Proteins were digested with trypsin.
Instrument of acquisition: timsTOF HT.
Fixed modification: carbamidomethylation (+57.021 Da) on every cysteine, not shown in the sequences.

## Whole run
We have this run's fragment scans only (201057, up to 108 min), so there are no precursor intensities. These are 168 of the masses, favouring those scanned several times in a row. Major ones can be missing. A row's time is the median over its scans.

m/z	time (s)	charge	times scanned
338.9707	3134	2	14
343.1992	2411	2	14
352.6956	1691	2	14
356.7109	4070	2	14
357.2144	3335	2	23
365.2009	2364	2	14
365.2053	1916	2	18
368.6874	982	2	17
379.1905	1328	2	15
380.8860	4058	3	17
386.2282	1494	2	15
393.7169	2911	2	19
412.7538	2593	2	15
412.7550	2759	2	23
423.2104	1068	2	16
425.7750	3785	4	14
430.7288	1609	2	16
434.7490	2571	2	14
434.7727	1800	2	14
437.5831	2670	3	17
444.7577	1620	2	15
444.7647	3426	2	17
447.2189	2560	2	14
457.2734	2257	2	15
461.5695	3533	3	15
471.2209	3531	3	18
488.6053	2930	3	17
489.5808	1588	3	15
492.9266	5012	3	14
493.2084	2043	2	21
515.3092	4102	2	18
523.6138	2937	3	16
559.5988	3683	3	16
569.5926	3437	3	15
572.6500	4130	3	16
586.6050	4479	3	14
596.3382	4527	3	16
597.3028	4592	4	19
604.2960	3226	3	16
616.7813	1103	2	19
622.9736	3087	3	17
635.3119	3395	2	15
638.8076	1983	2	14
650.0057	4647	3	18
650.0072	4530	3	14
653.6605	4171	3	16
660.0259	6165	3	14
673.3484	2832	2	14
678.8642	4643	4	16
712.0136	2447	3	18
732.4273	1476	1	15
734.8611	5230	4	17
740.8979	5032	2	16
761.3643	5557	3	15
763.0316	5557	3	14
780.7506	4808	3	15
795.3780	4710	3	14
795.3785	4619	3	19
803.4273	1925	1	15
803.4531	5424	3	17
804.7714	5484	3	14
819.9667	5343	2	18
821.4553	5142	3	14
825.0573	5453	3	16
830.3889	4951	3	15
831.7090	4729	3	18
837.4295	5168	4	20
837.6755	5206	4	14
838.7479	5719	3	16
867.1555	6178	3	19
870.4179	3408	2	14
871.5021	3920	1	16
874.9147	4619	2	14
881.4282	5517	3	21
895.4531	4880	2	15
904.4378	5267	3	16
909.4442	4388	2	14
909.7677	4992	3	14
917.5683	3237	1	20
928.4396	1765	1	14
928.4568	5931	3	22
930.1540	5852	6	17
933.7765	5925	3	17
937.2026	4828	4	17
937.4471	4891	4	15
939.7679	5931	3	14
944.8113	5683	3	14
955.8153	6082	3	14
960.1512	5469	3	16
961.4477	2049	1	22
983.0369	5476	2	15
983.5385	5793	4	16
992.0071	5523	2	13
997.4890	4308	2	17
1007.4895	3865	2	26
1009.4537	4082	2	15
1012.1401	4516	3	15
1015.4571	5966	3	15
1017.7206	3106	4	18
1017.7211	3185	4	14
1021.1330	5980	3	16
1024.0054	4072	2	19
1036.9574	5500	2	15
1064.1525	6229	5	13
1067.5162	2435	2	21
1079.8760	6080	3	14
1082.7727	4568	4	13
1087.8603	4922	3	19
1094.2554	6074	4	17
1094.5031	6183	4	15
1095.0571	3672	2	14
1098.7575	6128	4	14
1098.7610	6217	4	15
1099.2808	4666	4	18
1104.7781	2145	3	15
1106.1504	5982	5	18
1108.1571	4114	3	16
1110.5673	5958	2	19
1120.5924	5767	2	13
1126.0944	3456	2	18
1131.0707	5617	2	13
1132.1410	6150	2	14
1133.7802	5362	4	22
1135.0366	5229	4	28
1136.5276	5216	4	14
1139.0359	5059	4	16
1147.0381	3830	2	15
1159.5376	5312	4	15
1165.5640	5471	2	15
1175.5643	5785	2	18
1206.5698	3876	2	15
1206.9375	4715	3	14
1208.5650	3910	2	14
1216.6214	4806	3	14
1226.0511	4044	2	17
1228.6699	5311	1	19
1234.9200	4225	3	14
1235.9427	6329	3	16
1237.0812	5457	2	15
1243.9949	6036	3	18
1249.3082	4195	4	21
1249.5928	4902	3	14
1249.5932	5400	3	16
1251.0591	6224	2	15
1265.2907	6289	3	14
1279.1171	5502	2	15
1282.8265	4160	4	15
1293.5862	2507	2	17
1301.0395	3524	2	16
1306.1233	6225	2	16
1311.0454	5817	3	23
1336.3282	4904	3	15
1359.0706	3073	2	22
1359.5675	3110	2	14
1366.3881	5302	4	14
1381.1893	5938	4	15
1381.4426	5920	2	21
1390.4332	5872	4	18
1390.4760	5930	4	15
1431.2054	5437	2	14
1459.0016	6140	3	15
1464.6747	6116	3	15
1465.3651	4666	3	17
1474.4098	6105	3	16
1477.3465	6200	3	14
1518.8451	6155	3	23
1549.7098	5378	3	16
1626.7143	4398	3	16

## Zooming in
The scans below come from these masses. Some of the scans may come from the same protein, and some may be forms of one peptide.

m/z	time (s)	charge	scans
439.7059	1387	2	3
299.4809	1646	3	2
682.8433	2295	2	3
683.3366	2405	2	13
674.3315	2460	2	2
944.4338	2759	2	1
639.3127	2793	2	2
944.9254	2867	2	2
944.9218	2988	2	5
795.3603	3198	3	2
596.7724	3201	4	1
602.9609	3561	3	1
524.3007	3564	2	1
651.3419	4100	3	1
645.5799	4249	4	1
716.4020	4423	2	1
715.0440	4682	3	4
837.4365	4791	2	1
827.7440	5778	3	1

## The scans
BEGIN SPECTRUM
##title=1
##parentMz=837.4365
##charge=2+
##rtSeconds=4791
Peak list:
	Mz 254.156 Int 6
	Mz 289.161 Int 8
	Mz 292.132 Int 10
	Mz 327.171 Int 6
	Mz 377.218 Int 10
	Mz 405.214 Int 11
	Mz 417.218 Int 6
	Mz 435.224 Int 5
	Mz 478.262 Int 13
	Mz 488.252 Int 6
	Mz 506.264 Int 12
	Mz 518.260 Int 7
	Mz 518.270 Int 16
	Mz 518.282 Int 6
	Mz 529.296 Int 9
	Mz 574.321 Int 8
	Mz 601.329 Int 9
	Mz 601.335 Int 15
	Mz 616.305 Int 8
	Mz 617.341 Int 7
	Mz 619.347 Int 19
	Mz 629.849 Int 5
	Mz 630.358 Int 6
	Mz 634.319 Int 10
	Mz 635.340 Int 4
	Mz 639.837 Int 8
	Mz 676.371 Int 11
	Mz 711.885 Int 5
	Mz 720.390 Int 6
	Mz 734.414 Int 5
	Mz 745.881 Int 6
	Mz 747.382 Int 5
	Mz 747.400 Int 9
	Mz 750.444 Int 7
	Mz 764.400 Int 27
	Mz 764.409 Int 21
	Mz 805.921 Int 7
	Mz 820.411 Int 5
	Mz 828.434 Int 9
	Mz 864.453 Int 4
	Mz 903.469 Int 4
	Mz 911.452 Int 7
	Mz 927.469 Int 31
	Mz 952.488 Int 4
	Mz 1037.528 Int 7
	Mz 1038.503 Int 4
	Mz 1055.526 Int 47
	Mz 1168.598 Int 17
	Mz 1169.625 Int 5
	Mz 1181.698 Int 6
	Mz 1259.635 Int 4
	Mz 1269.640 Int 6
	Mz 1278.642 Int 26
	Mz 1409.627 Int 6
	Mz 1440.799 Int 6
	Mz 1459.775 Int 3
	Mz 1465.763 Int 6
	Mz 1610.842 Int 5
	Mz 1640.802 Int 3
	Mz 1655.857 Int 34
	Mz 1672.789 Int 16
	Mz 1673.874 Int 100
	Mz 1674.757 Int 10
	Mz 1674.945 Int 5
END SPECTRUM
Fragment ions: precursor 1673.874, y(8) 1055.526, y(7) 927.469, y(6) 764.409, b(6) 619.347, y(9) 1168.598, y(4) 518.270, b(6)-H2O 601.335, b(5) 506.264, b(4) 405.214, a(4) 377.218, b(3) 292.132, precursor-H2O^2 828.434, b(7) 747.400, y(2) 289.161, y(5) 617.341, y(8)-H2O 1037.528, y(3) 417.218, y(12)^2 720.390, y(10) 1269.640, b(5)-H2O 488.252, internal YGLT 435.224, y(12)-NH3^2 711.885, y(6)-NH3 747.382, y(8)-NH3 1038.503, y(10)^2 635.340
Best candidate: AYGLTIQYFVTQNR
Match probability: 0.99

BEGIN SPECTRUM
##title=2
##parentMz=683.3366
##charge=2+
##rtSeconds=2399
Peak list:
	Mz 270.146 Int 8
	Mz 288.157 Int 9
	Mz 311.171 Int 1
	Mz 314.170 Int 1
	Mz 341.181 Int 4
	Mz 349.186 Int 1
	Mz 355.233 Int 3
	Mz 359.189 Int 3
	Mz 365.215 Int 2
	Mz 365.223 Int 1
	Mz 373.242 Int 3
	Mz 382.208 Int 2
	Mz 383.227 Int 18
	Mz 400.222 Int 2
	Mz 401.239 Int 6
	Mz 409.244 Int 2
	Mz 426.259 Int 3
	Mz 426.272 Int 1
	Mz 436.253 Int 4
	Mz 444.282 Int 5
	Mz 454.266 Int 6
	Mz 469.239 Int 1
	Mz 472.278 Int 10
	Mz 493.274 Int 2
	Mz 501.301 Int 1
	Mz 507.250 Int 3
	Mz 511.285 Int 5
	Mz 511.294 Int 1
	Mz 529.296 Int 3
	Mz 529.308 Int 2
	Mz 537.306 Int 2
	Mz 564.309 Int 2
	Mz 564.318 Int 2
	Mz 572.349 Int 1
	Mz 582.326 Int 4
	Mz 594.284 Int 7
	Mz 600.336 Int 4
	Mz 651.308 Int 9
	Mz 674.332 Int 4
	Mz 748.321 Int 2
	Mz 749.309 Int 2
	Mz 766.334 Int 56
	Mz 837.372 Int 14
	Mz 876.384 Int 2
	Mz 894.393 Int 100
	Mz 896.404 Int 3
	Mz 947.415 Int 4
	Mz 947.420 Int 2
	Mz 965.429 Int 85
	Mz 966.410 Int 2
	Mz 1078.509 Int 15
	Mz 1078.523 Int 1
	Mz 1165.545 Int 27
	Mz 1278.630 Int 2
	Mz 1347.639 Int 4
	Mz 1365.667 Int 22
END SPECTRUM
Fragment ions: y(10) 894.393, y(11) 965.429, y(8) 766.334, y(13) 1165.545, precursor 1365.667, b(4)-H2O 383.227, y(12) 1078.509, y(9) 837.372, b(5) 472.278, b(3) 288.157, y(7) 651.308, b(3)-H2O 270.146, y(6) 594.284, b(4) 401.239, b(5)-H2O 454.266, a(5) 444.282, b(6)-H2O 511.285, b(7)-H2O 582.326, precursor-H2O^2 674.332, b(7) 600.336, y(5) 507.250, b(6) 529.296, a(4) 373.242, y(8)-NH3 749.309, y(14) 1278.630, y(10)-H2O 876.384, y(11)-H2O 947.420, y(8)-H2O 748.321, a(6) 501.301, y(3) 349.186
Best candidate: SLSIAGAN[Deamidated]GSSASSR
Match probability: 0.99

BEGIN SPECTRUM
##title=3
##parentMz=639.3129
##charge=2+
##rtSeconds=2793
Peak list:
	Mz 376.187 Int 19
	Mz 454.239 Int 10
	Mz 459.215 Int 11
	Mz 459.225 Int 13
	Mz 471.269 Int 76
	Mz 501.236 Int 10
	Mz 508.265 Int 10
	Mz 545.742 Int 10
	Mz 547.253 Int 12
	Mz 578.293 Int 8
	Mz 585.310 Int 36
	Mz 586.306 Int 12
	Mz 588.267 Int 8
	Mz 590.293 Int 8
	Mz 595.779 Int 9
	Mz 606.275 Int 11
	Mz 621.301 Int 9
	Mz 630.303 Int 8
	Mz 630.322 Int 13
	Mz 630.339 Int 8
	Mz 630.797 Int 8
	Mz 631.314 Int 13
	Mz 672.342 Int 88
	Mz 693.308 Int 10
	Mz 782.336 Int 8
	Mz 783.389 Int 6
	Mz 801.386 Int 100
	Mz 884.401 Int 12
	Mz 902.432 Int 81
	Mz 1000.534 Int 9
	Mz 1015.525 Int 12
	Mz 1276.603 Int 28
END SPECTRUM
Fragment ions: y(7) 801.386, y(6) 672.342, y(8) 902.432, y(4) 471.269, y(5) 585.310, b(3) 376.187, b(4)-H2O 459.225, y(9) 1015.525, b(5) 606.275, y(9)^2 508.265, b(6) 693.308, y(4)-NH3 454.239, precursor-H2O^2 630.303, precursor-NH3^2 630.797, b(5)-H2O 588.267
Best candidate: FDITESNPAQR
Match probability: 0.99

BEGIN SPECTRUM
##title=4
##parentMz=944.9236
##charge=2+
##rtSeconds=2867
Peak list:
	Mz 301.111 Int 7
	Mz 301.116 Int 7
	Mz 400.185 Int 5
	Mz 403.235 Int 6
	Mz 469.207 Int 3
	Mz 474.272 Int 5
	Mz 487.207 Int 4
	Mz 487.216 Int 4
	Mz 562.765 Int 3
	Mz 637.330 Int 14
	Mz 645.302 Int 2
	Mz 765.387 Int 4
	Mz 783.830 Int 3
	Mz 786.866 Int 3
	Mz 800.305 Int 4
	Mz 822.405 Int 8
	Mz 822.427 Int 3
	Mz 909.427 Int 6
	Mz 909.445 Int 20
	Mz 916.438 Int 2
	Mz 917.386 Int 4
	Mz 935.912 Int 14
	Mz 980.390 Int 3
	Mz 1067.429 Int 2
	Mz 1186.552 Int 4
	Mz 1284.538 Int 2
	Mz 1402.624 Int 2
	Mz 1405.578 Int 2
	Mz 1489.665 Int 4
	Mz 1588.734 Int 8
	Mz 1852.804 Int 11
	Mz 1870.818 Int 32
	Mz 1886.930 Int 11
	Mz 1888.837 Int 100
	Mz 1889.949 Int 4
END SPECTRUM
Fragment ions: precursor 1888.837, y(8) 909.445, precursor-H2O^2 935.912, y(5) 637.330, y(14) 1588.734, y(7) 822.405, b(3) 301.116, y(3) 403.235, b(4) 400.185, y(4) 474.272, y(10) 1186.552, y(6) 765.387, y(13) 1489.665, b(8)-NH3 800.305, b(5) 487.216, b(9) 980.390, b(5)-H2O 469.207, y(11)-NH3 1284.538, b(10) 1067.429, y(12) 1402.624
Best candidate: N[Deamidated]GQVSTDNYSGQYALDR
Match probability: 0.95

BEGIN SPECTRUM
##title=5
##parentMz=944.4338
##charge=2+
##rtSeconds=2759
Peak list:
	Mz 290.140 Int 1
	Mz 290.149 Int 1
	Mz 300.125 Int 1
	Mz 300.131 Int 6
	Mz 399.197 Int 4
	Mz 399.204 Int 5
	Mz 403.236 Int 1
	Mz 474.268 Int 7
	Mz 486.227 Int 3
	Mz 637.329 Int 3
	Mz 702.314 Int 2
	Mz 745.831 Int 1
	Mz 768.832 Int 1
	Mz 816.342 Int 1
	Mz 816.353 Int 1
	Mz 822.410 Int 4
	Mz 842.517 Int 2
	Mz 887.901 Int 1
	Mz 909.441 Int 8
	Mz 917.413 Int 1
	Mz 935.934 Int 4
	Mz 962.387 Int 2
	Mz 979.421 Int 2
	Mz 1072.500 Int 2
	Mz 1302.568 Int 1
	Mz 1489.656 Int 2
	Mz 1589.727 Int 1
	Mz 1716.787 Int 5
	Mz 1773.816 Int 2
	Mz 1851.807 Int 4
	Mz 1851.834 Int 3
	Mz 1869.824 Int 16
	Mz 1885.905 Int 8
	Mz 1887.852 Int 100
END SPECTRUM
Compared with scan 4, this peptide measures about 0.98 Da lighter. Recurring here: that scan's y(3), y(4), y(5), y(7), y(8) and y(13). Moved by the same mass: scan 4's b(3) to 300.131, b(4) to 399.197, b(5) to 486.227, b(9) to 979.421.
Fragment ions: precursor 1887.852, y(8) 909.441, y(4) 474.268, b(3) 300.131, y(15) 1716.787, y(7) 822.410, b(4) 399.197, y(5) 637.329, b(5) 486.227, y(13) 1489.656, b(9)-NH3 962.387, b(7) 702.314, y(9) 1072.500, y(16) 1773.816, b(9) 979.421, b(8) 816.353, y(3) 403.236, y(2) 290.149
Best candidate: NGQVSTDNYSGQYALDR
Match probability: 0.99

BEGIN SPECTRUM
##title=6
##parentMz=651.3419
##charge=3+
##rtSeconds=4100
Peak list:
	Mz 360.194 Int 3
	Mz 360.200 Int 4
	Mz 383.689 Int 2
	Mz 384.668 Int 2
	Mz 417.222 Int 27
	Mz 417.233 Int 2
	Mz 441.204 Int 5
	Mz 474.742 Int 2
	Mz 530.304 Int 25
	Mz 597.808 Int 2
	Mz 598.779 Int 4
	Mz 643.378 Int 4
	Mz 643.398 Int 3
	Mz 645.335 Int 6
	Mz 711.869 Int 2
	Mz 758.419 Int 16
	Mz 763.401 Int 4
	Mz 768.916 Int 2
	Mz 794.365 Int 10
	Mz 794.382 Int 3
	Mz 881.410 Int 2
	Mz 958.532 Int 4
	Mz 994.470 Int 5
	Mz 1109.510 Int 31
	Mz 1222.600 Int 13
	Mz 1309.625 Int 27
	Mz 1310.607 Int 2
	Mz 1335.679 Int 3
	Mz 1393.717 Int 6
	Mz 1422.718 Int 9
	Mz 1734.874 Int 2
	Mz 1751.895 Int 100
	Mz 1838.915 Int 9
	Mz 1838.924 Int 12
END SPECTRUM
Fragment ions: y(17) 1751.895, b(12) 1309.625, y(5) 417.222, y(6) 530.304, y(8) 758.419, y(18) 1838.924, b(13) 1422.718, precursor-H2O^3 645.335, b(8)^2 441.204, b(9) 994.470, y(10) 958.532, y(15)^2 763.401, y(4) 360.200, y(7) 643.398, b(8) 881.410, y(17)-NH3 1734.874, b(13)^2 711.869, b(11)^2 597.808
Best candidate: LSPETSHELSIDLIGAGGR
Match probability: 0.99

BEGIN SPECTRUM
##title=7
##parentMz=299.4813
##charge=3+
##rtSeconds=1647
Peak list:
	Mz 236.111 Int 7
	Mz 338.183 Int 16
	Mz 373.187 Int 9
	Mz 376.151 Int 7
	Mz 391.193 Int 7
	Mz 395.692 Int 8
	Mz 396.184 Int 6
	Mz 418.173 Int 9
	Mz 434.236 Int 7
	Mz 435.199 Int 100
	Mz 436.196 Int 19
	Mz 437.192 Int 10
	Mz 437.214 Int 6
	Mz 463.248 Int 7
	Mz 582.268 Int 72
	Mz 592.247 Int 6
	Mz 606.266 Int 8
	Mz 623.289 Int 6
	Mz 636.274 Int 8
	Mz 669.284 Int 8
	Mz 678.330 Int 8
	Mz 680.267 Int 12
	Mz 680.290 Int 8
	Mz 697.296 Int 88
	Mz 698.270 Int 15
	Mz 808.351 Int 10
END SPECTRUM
Fragment ions: none made
Best candidate: none found

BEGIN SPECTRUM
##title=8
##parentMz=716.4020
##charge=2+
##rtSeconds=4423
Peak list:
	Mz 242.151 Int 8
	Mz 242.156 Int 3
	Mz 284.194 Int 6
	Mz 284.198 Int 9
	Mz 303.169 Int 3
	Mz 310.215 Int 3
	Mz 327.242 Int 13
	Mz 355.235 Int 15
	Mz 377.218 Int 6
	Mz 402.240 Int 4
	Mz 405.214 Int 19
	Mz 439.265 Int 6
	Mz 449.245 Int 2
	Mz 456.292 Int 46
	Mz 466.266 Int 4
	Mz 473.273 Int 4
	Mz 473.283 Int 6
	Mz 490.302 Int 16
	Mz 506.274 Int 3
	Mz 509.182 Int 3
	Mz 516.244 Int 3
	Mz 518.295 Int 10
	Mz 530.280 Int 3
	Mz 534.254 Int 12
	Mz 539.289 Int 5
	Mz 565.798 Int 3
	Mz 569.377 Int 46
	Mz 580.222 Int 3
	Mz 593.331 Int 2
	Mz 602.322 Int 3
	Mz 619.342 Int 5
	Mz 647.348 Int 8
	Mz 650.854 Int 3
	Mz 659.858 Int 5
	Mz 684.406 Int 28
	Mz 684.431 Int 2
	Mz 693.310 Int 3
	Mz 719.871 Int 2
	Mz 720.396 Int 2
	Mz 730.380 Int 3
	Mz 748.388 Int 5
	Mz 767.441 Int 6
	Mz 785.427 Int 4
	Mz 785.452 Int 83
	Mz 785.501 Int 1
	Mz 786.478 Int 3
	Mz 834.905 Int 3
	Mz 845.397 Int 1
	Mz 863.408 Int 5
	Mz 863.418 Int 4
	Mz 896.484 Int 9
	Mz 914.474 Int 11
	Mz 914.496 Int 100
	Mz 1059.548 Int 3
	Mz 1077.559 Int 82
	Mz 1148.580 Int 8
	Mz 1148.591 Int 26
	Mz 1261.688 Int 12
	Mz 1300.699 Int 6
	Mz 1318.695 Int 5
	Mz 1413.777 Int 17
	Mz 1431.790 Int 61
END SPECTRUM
Fragment ions: y(8) 914.496, y(7) 785.452, y(9) 1077.559, precursor 1431.790, y(4) 456.292, y(5) 569.377, y(6) 684.406, y(10) 1148.591, internal GLAY 405.214, a(5) 490.302, b(4) 355.235, a(4) 327.242, y(11) 1261.688, b(5) 518.295, y(8)-H2O 896.484, b(3) 284.198, internal GLA 242.151, b(6) 647.348, y(4)-NH3 439.265, y(12)-H2O 1300.699, y(7)-H2O 767.441, b(7) 748.388, y(12) 1318.695, y(12)^2 659.858, a(6) 619.342, y(9)^2 539.289, b(8) 863.418, y(10)-H2O^2 565.798, y(12)-H2O^2 650.854, y(9)-H2O^2 530.280, y(9)-H2O 1059.548, b(7)-H2O 730.380, y(8)-NH3^2 449.245, a(7) 720.396, b(8)-H2O 845.397
Best candidate: IGLAYETDLPLAR
Match probability: 0.99

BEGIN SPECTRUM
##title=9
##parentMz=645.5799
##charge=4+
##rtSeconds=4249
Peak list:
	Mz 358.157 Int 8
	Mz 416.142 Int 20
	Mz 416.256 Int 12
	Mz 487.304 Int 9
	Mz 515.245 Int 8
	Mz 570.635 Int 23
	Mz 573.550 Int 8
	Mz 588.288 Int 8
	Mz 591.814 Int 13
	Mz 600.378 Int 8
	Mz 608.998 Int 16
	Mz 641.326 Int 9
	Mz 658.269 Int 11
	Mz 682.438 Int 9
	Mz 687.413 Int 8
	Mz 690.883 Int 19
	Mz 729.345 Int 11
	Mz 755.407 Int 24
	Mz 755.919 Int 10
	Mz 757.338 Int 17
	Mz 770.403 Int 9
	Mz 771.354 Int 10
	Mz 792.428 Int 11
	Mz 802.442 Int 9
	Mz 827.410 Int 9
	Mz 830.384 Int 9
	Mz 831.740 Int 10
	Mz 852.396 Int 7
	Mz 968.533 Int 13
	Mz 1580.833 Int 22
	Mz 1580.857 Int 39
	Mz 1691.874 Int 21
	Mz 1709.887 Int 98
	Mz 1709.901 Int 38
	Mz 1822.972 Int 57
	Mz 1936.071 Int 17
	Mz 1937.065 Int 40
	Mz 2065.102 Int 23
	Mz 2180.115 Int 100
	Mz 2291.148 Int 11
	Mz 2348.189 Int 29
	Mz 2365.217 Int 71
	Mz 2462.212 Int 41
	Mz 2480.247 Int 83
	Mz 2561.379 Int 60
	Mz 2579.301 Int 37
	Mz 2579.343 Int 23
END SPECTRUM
Fragment ions: y(20) 2180.115, y(16) 1709.887, y(23) 2480.247, y(22) 2365.217, y(17) 1822.972, y(23)-H2O 2462.212, precursor 2579.301, y(22)-NH3 2348.189, y(14)^2 755.407, y(19) 2065.102, y(16)^3 570.635, y(15) 1580.833, y(16)-H2O 1691.874, internal DGQD 416.142, y(13)^2 690.883, b(7) 757.338, y(18) 1936.071, y(11)^2 591.814, y(18)^2 968.533, y(4) 416.256, a(7) 729.345, y(21)-NH3 2291.148, y(5) 487.304, y(8) 802.442, precursor-NH3^4 641.326, y(23)^3 827.410, y(7) 687.413, y(6) 600.378, b(8)-H2O 852.396
Best candidate: VDGQDELIEAEVVKDHDSLAGLAR
Match probability: 0.99

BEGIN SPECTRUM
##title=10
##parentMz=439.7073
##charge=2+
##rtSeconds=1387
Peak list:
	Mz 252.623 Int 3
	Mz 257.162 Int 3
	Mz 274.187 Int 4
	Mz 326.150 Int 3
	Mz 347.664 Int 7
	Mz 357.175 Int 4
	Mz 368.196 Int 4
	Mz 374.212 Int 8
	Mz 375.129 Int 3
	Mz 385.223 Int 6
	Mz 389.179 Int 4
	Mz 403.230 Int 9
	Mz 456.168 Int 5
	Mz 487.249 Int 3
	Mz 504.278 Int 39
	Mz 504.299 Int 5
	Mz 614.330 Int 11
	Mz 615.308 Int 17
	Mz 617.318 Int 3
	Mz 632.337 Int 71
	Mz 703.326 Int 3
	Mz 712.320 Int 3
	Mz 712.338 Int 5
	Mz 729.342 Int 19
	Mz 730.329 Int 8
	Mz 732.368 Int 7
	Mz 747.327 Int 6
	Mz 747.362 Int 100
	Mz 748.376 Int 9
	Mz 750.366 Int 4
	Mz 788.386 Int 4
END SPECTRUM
Fragment ions: y(6) 747.362, y(5) 632.337, y(4) 504.278, y(5)-NH3 615.308, y(5)-H2O 614.330, y(3) 403.230, y(3)-H2O 385.223, y(2) 274.187, b(3) 375.129, y(4)-NH3 487.249, y(2)-NH3 257.162
Best candidate: MDQTEVR
Match probability: 0.99

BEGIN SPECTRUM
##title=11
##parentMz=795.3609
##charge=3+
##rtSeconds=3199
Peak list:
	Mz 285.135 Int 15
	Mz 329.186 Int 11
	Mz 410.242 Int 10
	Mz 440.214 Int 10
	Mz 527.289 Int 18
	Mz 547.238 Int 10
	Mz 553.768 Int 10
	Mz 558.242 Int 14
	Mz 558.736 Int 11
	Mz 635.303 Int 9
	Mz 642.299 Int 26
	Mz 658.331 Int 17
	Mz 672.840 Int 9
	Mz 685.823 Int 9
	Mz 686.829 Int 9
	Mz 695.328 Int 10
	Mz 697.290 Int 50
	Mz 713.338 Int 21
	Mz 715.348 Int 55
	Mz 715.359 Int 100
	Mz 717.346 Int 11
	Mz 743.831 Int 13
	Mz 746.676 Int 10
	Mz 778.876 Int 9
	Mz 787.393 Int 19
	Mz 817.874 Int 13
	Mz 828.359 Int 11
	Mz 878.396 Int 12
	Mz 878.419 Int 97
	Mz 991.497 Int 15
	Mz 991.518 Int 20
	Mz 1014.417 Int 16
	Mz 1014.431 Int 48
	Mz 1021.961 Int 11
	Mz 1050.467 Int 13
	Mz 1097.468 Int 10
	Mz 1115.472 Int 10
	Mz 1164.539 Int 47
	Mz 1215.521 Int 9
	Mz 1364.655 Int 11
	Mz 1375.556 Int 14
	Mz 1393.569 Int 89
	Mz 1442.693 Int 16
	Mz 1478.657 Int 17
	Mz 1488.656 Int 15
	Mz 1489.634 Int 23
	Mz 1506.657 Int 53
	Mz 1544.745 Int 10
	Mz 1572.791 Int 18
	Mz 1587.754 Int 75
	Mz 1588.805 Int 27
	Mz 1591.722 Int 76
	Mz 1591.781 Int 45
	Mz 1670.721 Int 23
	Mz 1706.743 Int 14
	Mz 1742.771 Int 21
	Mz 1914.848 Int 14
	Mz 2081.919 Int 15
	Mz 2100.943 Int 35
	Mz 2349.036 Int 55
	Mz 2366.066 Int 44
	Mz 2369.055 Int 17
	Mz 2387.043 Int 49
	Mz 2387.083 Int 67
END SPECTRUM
Fragment ions: y(7) 715.359, y(8) 878.419, b(13) 1393.569, b(14) 1506.657, b(13)^2 697.290, b(10) 1014.431, b(6) 642.299, b(14)-NH3 1489.634, y(16) 1742.771, b(7) 713.338, y(5) 527.289, a(14) 1478.657, y(6) 658.331, y(20)-H2O 2081.919, b(2) 285.135, b(14)-H2O 1488.656, y(9) 991.497, b(13)-H2O 1375.556, b(11)^2 558.242, y(18) 1914.848, y(20)^2 1050.467, y(19)^2 1021.961, b(8) 828.359, y(10)^2 553.768, b(7)-H2O 695.328, b(11)-H2O 1097.468, b(11) 1115.472, y(11)^2 635.303, y(12)^2 685.823
Best candidate: FHGQATAN[Deamidated]GETYDLYGMTAAHK
Match probability: 0.98

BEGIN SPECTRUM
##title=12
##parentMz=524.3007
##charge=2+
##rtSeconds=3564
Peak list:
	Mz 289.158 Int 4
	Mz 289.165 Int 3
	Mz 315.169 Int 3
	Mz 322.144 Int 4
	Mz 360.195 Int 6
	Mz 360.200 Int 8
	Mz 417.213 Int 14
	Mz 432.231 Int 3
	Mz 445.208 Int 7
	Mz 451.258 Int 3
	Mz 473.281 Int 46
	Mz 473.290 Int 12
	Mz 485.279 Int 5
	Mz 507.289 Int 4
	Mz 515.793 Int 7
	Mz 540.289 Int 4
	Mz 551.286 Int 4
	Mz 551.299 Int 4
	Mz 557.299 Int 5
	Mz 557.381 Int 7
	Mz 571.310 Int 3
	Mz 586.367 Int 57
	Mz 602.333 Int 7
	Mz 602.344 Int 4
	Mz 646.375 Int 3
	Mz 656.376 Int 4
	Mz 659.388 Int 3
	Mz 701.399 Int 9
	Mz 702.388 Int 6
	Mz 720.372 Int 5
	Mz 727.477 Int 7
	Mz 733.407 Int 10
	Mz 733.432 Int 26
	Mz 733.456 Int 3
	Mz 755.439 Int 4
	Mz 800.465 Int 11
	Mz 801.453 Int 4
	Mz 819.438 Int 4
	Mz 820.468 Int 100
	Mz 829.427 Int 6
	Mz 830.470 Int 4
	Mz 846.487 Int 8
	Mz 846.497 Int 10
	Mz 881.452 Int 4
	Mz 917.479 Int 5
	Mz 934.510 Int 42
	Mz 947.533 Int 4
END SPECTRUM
Fragment ions: y(7) 820.468, y(5) 586.367, y(4) 473.281, y(8) 934.510, y(6) 733.432, y(3) 360.200, precursor-NH3^2 515.793, b(4)-NH3 445.208, b(5)-H2O 557.299, y(8)-NH3 917.479, b(3) 315.169, y(2) 289.165
Best candidate: INSFLLANR
Match probability: 0.99

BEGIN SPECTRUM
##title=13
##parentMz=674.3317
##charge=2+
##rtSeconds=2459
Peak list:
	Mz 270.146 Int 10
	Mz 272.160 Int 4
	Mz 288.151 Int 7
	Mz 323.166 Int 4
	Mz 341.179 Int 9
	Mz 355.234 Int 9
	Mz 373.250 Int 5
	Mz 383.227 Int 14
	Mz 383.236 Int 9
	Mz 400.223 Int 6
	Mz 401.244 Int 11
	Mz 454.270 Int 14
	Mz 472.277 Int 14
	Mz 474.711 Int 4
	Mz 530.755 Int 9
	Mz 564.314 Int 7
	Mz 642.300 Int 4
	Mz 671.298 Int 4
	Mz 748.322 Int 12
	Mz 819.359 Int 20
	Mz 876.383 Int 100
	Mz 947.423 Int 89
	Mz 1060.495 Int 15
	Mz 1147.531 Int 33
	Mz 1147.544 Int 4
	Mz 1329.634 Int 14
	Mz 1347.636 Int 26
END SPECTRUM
Fragment ions: y(10) 876.383, y(11) 947.423, y(13) 1147.531, y(9) 819.359, y(12) 1060.495, b(4)-H2O 383.227, b(5)-H2O 454.270, b(5) 472.277, y(8) 748.322, b(4) 401.244, b(3)-H2O 270.146, y(12)^2 530.755, b(3) 288.151, internal SIA 272.160
Best candidate: SLSIAGAN[Ammonia-loss]GSSASSR
Match probability: 0.35

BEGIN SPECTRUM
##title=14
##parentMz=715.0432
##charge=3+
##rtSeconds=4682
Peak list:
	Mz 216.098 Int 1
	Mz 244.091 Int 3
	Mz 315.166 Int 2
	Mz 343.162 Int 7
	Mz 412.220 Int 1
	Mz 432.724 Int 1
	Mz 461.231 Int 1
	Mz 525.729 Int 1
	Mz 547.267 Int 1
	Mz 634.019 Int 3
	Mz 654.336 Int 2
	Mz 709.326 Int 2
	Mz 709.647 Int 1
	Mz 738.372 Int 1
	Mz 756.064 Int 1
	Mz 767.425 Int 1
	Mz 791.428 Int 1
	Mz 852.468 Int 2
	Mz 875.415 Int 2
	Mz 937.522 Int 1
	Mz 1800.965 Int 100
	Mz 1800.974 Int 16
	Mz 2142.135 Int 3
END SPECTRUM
Fragment ions: y(17) 1800.965, b(4) 343.162, b(3) 244.091, y(16)^2 852.468, y(6) 654.336, a(4) 315.166, b(11)^2 547.267, a(3) 216.098, y(7) 767.425, y(9) 937.522
Best candidate: N[Deamidated]GAVPPGYHAQLGLLYSSIGK
Match probability: 0.45
Alternative assignments: N[Deamidated]GAVPPGYHAQLGLLYSSLGK (0.45)

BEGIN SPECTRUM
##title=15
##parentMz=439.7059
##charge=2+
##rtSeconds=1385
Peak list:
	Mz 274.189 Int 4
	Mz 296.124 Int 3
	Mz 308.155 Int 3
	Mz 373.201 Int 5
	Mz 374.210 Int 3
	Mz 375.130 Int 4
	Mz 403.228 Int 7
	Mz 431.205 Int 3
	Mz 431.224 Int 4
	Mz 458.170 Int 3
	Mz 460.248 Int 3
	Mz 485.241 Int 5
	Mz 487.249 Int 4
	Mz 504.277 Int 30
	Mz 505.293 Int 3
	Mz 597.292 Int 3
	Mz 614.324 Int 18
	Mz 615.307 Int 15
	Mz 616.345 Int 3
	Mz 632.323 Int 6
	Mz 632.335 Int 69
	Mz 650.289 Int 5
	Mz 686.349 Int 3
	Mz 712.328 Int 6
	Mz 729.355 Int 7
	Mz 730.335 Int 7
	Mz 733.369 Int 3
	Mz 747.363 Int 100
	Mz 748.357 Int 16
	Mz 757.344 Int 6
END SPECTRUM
Same precursor as scan 10 and at about the same time. Recurring here: that scan's b(3), y(2), y(3), y(4), y(5) and y(6).
Fragment ions: y(6) 747.363, y(5) 632.335, y(4) 504.277, y(5)-H2O 614.324, y(5)-NH3 615.307, y(6)-NH3 730.335, y(3) 403.228, y(6)-H2O 729.355, b(3) 375.130, y(4)-NH3 487.249, y(2) 274.189, y(5)-NH3^2 308.155, b(4)-H2O 458.170
Best candidate: MDQTEVR
Match probability: 0.99

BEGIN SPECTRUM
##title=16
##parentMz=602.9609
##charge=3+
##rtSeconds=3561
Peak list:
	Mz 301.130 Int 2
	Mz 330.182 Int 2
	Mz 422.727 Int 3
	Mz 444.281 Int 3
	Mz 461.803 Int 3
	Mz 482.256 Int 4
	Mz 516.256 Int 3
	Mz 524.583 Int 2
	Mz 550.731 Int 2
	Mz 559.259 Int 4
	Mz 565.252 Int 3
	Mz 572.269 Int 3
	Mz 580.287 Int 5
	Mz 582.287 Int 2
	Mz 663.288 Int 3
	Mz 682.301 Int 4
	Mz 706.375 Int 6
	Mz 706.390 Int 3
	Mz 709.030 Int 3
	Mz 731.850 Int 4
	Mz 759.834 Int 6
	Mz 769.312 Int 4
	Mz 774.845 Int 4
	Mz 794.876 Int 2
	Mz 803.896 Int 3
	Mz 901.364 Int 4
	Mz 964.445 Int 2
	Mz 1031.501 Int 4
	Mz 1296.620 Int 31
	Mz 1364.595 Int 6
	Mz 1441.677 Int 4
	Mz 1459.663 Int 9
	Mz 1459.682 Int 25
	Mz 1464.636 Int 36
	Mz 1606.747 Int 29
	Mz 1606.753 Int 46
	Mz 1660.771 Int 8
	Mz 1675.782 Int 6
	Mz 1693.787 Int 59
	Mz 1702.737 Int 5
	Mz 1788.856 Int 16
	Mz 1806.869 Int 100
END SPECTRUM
Fragment ions: precursor 1806.869, y(14) 1693.787, b(12) 1464.636, y(11) 1296.620, y(13) 1606.747, y(12) 1459.682, b(14) 1660.771, y(6) 706.375, y(14)-H2O 1675.782, y(10)^2 580.287, b(11)^2 682.301, y(9) 1031.501, y(12)-H2O 1441.677, y(9)^2 516.256, y(4) 444.281, y(13)-H2O^2 794.876, internal YH 301.130, b(3)-H2O 330.182, b(8) 964.445
Best candidate: LSFYHQGMHFDTPVK
Match probability: 0.99

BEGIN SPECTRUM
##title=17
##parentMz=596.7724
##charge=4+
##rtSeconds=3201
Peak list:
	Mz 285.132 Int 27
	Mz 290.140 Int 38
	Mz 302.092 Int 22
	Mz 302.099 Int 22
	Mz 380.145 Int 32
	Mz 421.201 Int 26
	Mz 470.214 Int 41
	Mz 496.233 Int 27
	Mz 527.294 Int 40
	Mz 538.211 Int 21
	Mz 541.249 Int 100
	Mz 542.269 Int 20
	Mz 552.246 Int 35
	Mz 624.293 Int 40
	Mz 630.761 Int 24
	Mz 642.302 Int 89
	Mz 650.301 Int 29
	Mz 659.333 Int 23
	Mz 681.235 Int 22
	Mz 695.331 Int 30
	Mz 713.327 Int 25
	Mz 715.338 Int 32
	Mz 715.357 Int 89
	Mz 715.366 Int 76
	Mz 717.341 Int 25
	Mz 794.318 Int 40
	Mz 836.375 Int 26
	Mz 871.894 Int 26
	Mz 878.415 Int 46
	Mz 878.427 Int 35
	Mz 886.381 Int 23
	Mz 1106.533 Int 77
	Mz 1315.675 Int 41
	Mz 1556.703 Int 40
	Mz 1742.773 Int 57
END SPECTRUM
Same neutral mass as scan 11, at another charge and at about the same time. The peaks in common include that scan's b(2), b(6), b(7), y(5), y(7), y(8) and y(16).
Fragment ions: b(5) 541.249, b(6) 642.302, y(7) 715.357, y(10) 1106.533, y(16) 1742.773, y(8) 878.415, b(4) 470.214, b(6)-H2O 624.293, y(5) 527.294, y(14) 1556.703, internal TYD 380.145, b(7)-H2O 695.331, b(2) 285.132, y(16)^2 871.894, y(15)^2 836.375, b(7) 713.327, b(12)-H2O^2 630.761, internal N[Deamidated]GE 302.099
Best candidate: FHGQATAN[Deamidated]GETYDLYGMTAAHK
Match probability: 0.90

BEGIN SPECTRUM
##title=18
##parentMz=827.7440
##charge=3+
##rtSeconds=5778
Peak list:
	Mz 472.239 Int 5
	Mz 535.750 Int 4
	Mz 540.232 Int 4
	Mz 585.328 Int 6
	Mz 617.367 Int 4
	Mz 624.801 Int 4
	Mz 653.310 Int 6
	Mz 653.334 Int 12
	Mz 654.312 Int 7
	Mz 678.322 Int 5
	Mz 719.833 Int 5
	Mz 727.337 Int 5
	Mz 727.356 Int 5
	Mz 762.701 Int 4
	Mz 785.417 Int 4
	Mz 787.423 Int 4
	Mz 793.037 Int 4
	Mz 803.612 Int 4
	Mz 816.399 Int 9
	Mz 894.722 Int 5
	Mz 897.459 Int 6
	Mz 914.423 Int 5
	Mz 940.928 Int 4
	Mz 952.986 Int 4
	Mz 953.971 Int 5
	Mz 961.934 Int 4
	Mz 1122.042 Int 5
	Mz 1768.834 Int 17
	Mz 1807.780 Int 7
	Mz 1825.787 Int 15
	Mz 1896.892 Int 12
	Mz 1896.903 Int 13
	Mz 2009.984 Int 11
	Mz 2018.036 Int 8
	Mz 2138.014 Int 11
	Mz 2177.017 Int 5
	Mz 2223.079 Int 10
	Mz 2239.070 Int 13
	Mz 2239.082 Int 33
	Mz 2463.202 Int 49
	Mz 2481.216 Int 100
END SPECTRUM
Fragment ions: precursor 2481.216, y(19) 2239.082, y(15) 1768.834, y(16) 1896.892, y(18) 2138.014, y(17) 2009.984, b(5) 585.328, b(8)-H2O 897.459, y(6) 678.322, b(4) 472.239, y(12)^2 727.337
Best candidate: EITQLQTTLTHFFDQVM[Oxidation]GAER
Match probability: 0.90

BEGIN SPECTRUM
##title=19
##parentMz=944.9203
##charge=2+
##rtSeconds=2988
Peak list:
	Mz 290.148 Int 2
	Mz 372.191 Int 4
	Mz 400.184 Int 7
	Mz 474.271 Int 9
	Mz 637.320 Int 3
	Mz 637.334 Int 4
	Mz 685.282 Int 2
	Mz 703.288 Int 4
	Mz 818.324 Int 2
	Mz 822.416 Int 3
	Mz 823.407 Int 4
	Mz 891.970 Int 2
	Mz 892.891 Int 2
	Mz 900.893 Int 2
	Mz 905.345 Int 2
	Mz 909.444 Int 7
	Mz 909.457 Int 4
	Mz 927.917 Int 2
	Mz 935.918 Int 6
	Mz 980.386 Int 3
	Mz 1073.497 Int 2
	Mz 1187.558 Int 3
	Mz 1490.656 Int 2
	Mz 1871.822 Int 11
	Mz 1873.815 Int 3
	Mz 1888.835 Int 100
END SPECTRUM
The same precursor as scan 4, but 2 min later. Recurring here: that scan's b(4), b(9), y(4), y(5), y(7) and y(8).
Fragment ions: precursor 1888.835, y(4) 474.271, y(8) 909.444, b(4) 400.184, precursor-H2O^2 935.918, b(7) 703.288, y(5) 637.334, a(4) 372.191, b(9) 980.386, y(7) 822.416, y(2) 290.148, b(7)-H2O 685.282
Best candidate: N[Deamidated]GQVSTDNYSGQYALDR
Match probability: 0.80

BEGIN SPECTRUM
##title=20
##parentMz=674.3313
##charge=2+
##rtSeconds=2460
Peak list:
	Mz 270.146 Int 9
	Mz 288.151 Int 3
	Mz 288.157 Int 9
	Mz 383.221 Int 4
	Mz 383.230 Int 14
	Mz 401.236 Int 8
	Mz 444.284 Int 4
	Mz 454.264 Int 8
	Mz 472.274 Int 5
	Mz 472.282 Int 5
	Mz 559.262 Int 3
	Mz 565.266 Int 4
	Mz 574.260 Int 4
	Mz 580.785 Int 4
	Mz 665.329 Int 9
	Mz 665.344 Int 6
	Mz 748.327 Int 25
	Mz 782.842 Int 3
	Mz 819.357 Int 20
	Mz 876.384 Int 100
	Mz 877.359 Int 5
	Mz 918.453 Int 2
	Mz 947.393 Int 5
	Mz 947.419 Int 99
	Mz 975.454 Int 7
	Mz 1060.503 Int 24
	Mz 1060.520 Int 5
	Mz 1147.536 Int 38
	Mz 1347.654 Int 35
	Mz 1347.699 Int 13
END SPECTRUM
Fragment ions: y(10) 876.384, y(11) 947.419, y(13) 1147.536, precursor 1347.654, y(8) 748.327, y(12) 1060.503, y(9) 819.357, b(4)-H2O 383.230, precursor-H2O^2 665.329, b(3) 288.157, b(3)-H2O 270.146, b(4) 401.236, b(5)-H2O 454.264, b(5) 472.274, y(13)-H2O^2 565.266, a(5) 444.284, y(13)^2 574.260
Best candidate: SLSIAGAN[Ammonia-loss]GSSASSR
Match probability: 0.35

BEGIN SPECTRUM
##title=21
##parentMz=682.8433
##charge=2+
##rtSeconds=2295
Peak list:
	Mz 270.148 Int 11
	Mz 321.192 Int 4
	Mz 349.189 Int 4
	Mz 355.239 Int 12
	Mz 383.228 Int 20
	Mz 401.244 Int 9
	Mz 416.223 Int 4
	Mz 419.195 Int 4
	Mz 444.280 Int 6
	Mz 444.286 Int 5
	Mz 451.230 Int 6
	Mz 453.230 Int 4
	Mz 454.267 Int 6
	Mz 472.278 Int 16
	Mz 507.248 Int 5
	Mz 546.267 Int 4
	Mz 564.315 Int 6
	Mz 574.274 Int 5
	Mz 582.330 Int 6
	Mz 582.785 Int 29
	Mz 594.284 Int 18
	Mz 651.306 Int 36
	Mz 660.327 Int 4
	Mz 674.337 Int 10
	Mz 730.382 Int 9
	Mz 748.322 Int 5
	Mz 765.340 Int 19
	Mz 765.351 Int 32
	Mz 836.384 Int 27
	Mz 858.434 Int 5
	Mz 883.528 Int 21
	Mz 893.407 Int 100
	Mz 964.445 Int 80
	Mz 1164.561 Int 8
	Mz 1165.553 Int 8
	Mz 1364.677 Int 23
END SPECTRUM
Against scan 2, this peptide measures about 0.99 Da lighter. Recurring here: scan 2's b(4), b(5), y(5), y(6) and y(7). Moved by the same mass: that scan's y(8) to 765.351, y(9) to 836.384, y(10) to 893.407, y(11) to 964.445, y(13) to 1164.561.
Fragment ions: y(10) 893.407, y(11) 964.445, y(7) 651.306, y(8) 765.351, y(13)^2 582.785, y(9) 836.384, precursor 1364.677, b(4)-H2O 383.228, y(6) 594.284, b(5) 472.278, b(3)-H2O 270.148, precursor-NH3^2 674.337, b(4) 401.244, y(13) 1164.561, b(5)-H2O 454.267, a(5) 444.280, b(7)-H2O 582.330, b(10) 858.434, y(13)-NH3^2 574.274, y(5) 507.248, y(8)-NH3 748.322
Best candidate: SLSIAGANGSSASSR
Match probability: 0.99

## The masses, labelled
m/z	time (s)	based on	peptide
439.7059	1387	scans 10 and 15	MDQTEVR
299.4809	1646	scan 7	no label
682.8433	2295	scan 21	SLSIAGANGSSASSR
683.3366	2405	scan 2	SLSIAGAN[Deamidated]GSSASSR
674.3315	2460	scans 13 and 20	SLSIAGAN[Ammonia-loss]GSSASSR (only a guess)
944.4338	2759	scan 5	NGQVSTDNYSGQYALDR
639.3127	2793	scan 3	FDITESNPAQR
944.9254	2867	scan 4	N[Deamidated]GQVSTDNYSGQYALDR
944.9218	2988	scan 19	N[Deamidated]GQVSTDNYSGQYALDR (uncertain)
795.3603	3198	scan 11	FHGQATAN[Deamidated]GETYDLYGMTAAHK
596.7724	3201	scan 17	FHGQATAN[Deamidated]GETYDLYGMTAAHK
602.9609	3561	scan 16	LSFYHQGMHFDTPVK
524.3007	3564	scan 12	INSFLLANR
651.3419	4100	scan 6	LSPETSHELSIDLIGAGGR
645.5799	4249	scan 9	VDGQDELIEAEVVKDHDSLAGLAR
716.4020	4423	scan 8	IGLAYETDLPLAR
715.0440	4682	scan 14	N[Deamidated]GAVPPGYHAQLGLLYSSIGK (I or L uncertain)
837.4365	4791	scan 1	AYGLTIQYFVTQNR
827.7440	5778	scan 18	EITQLQTTLTHFFDQVM[Oxidation]GAER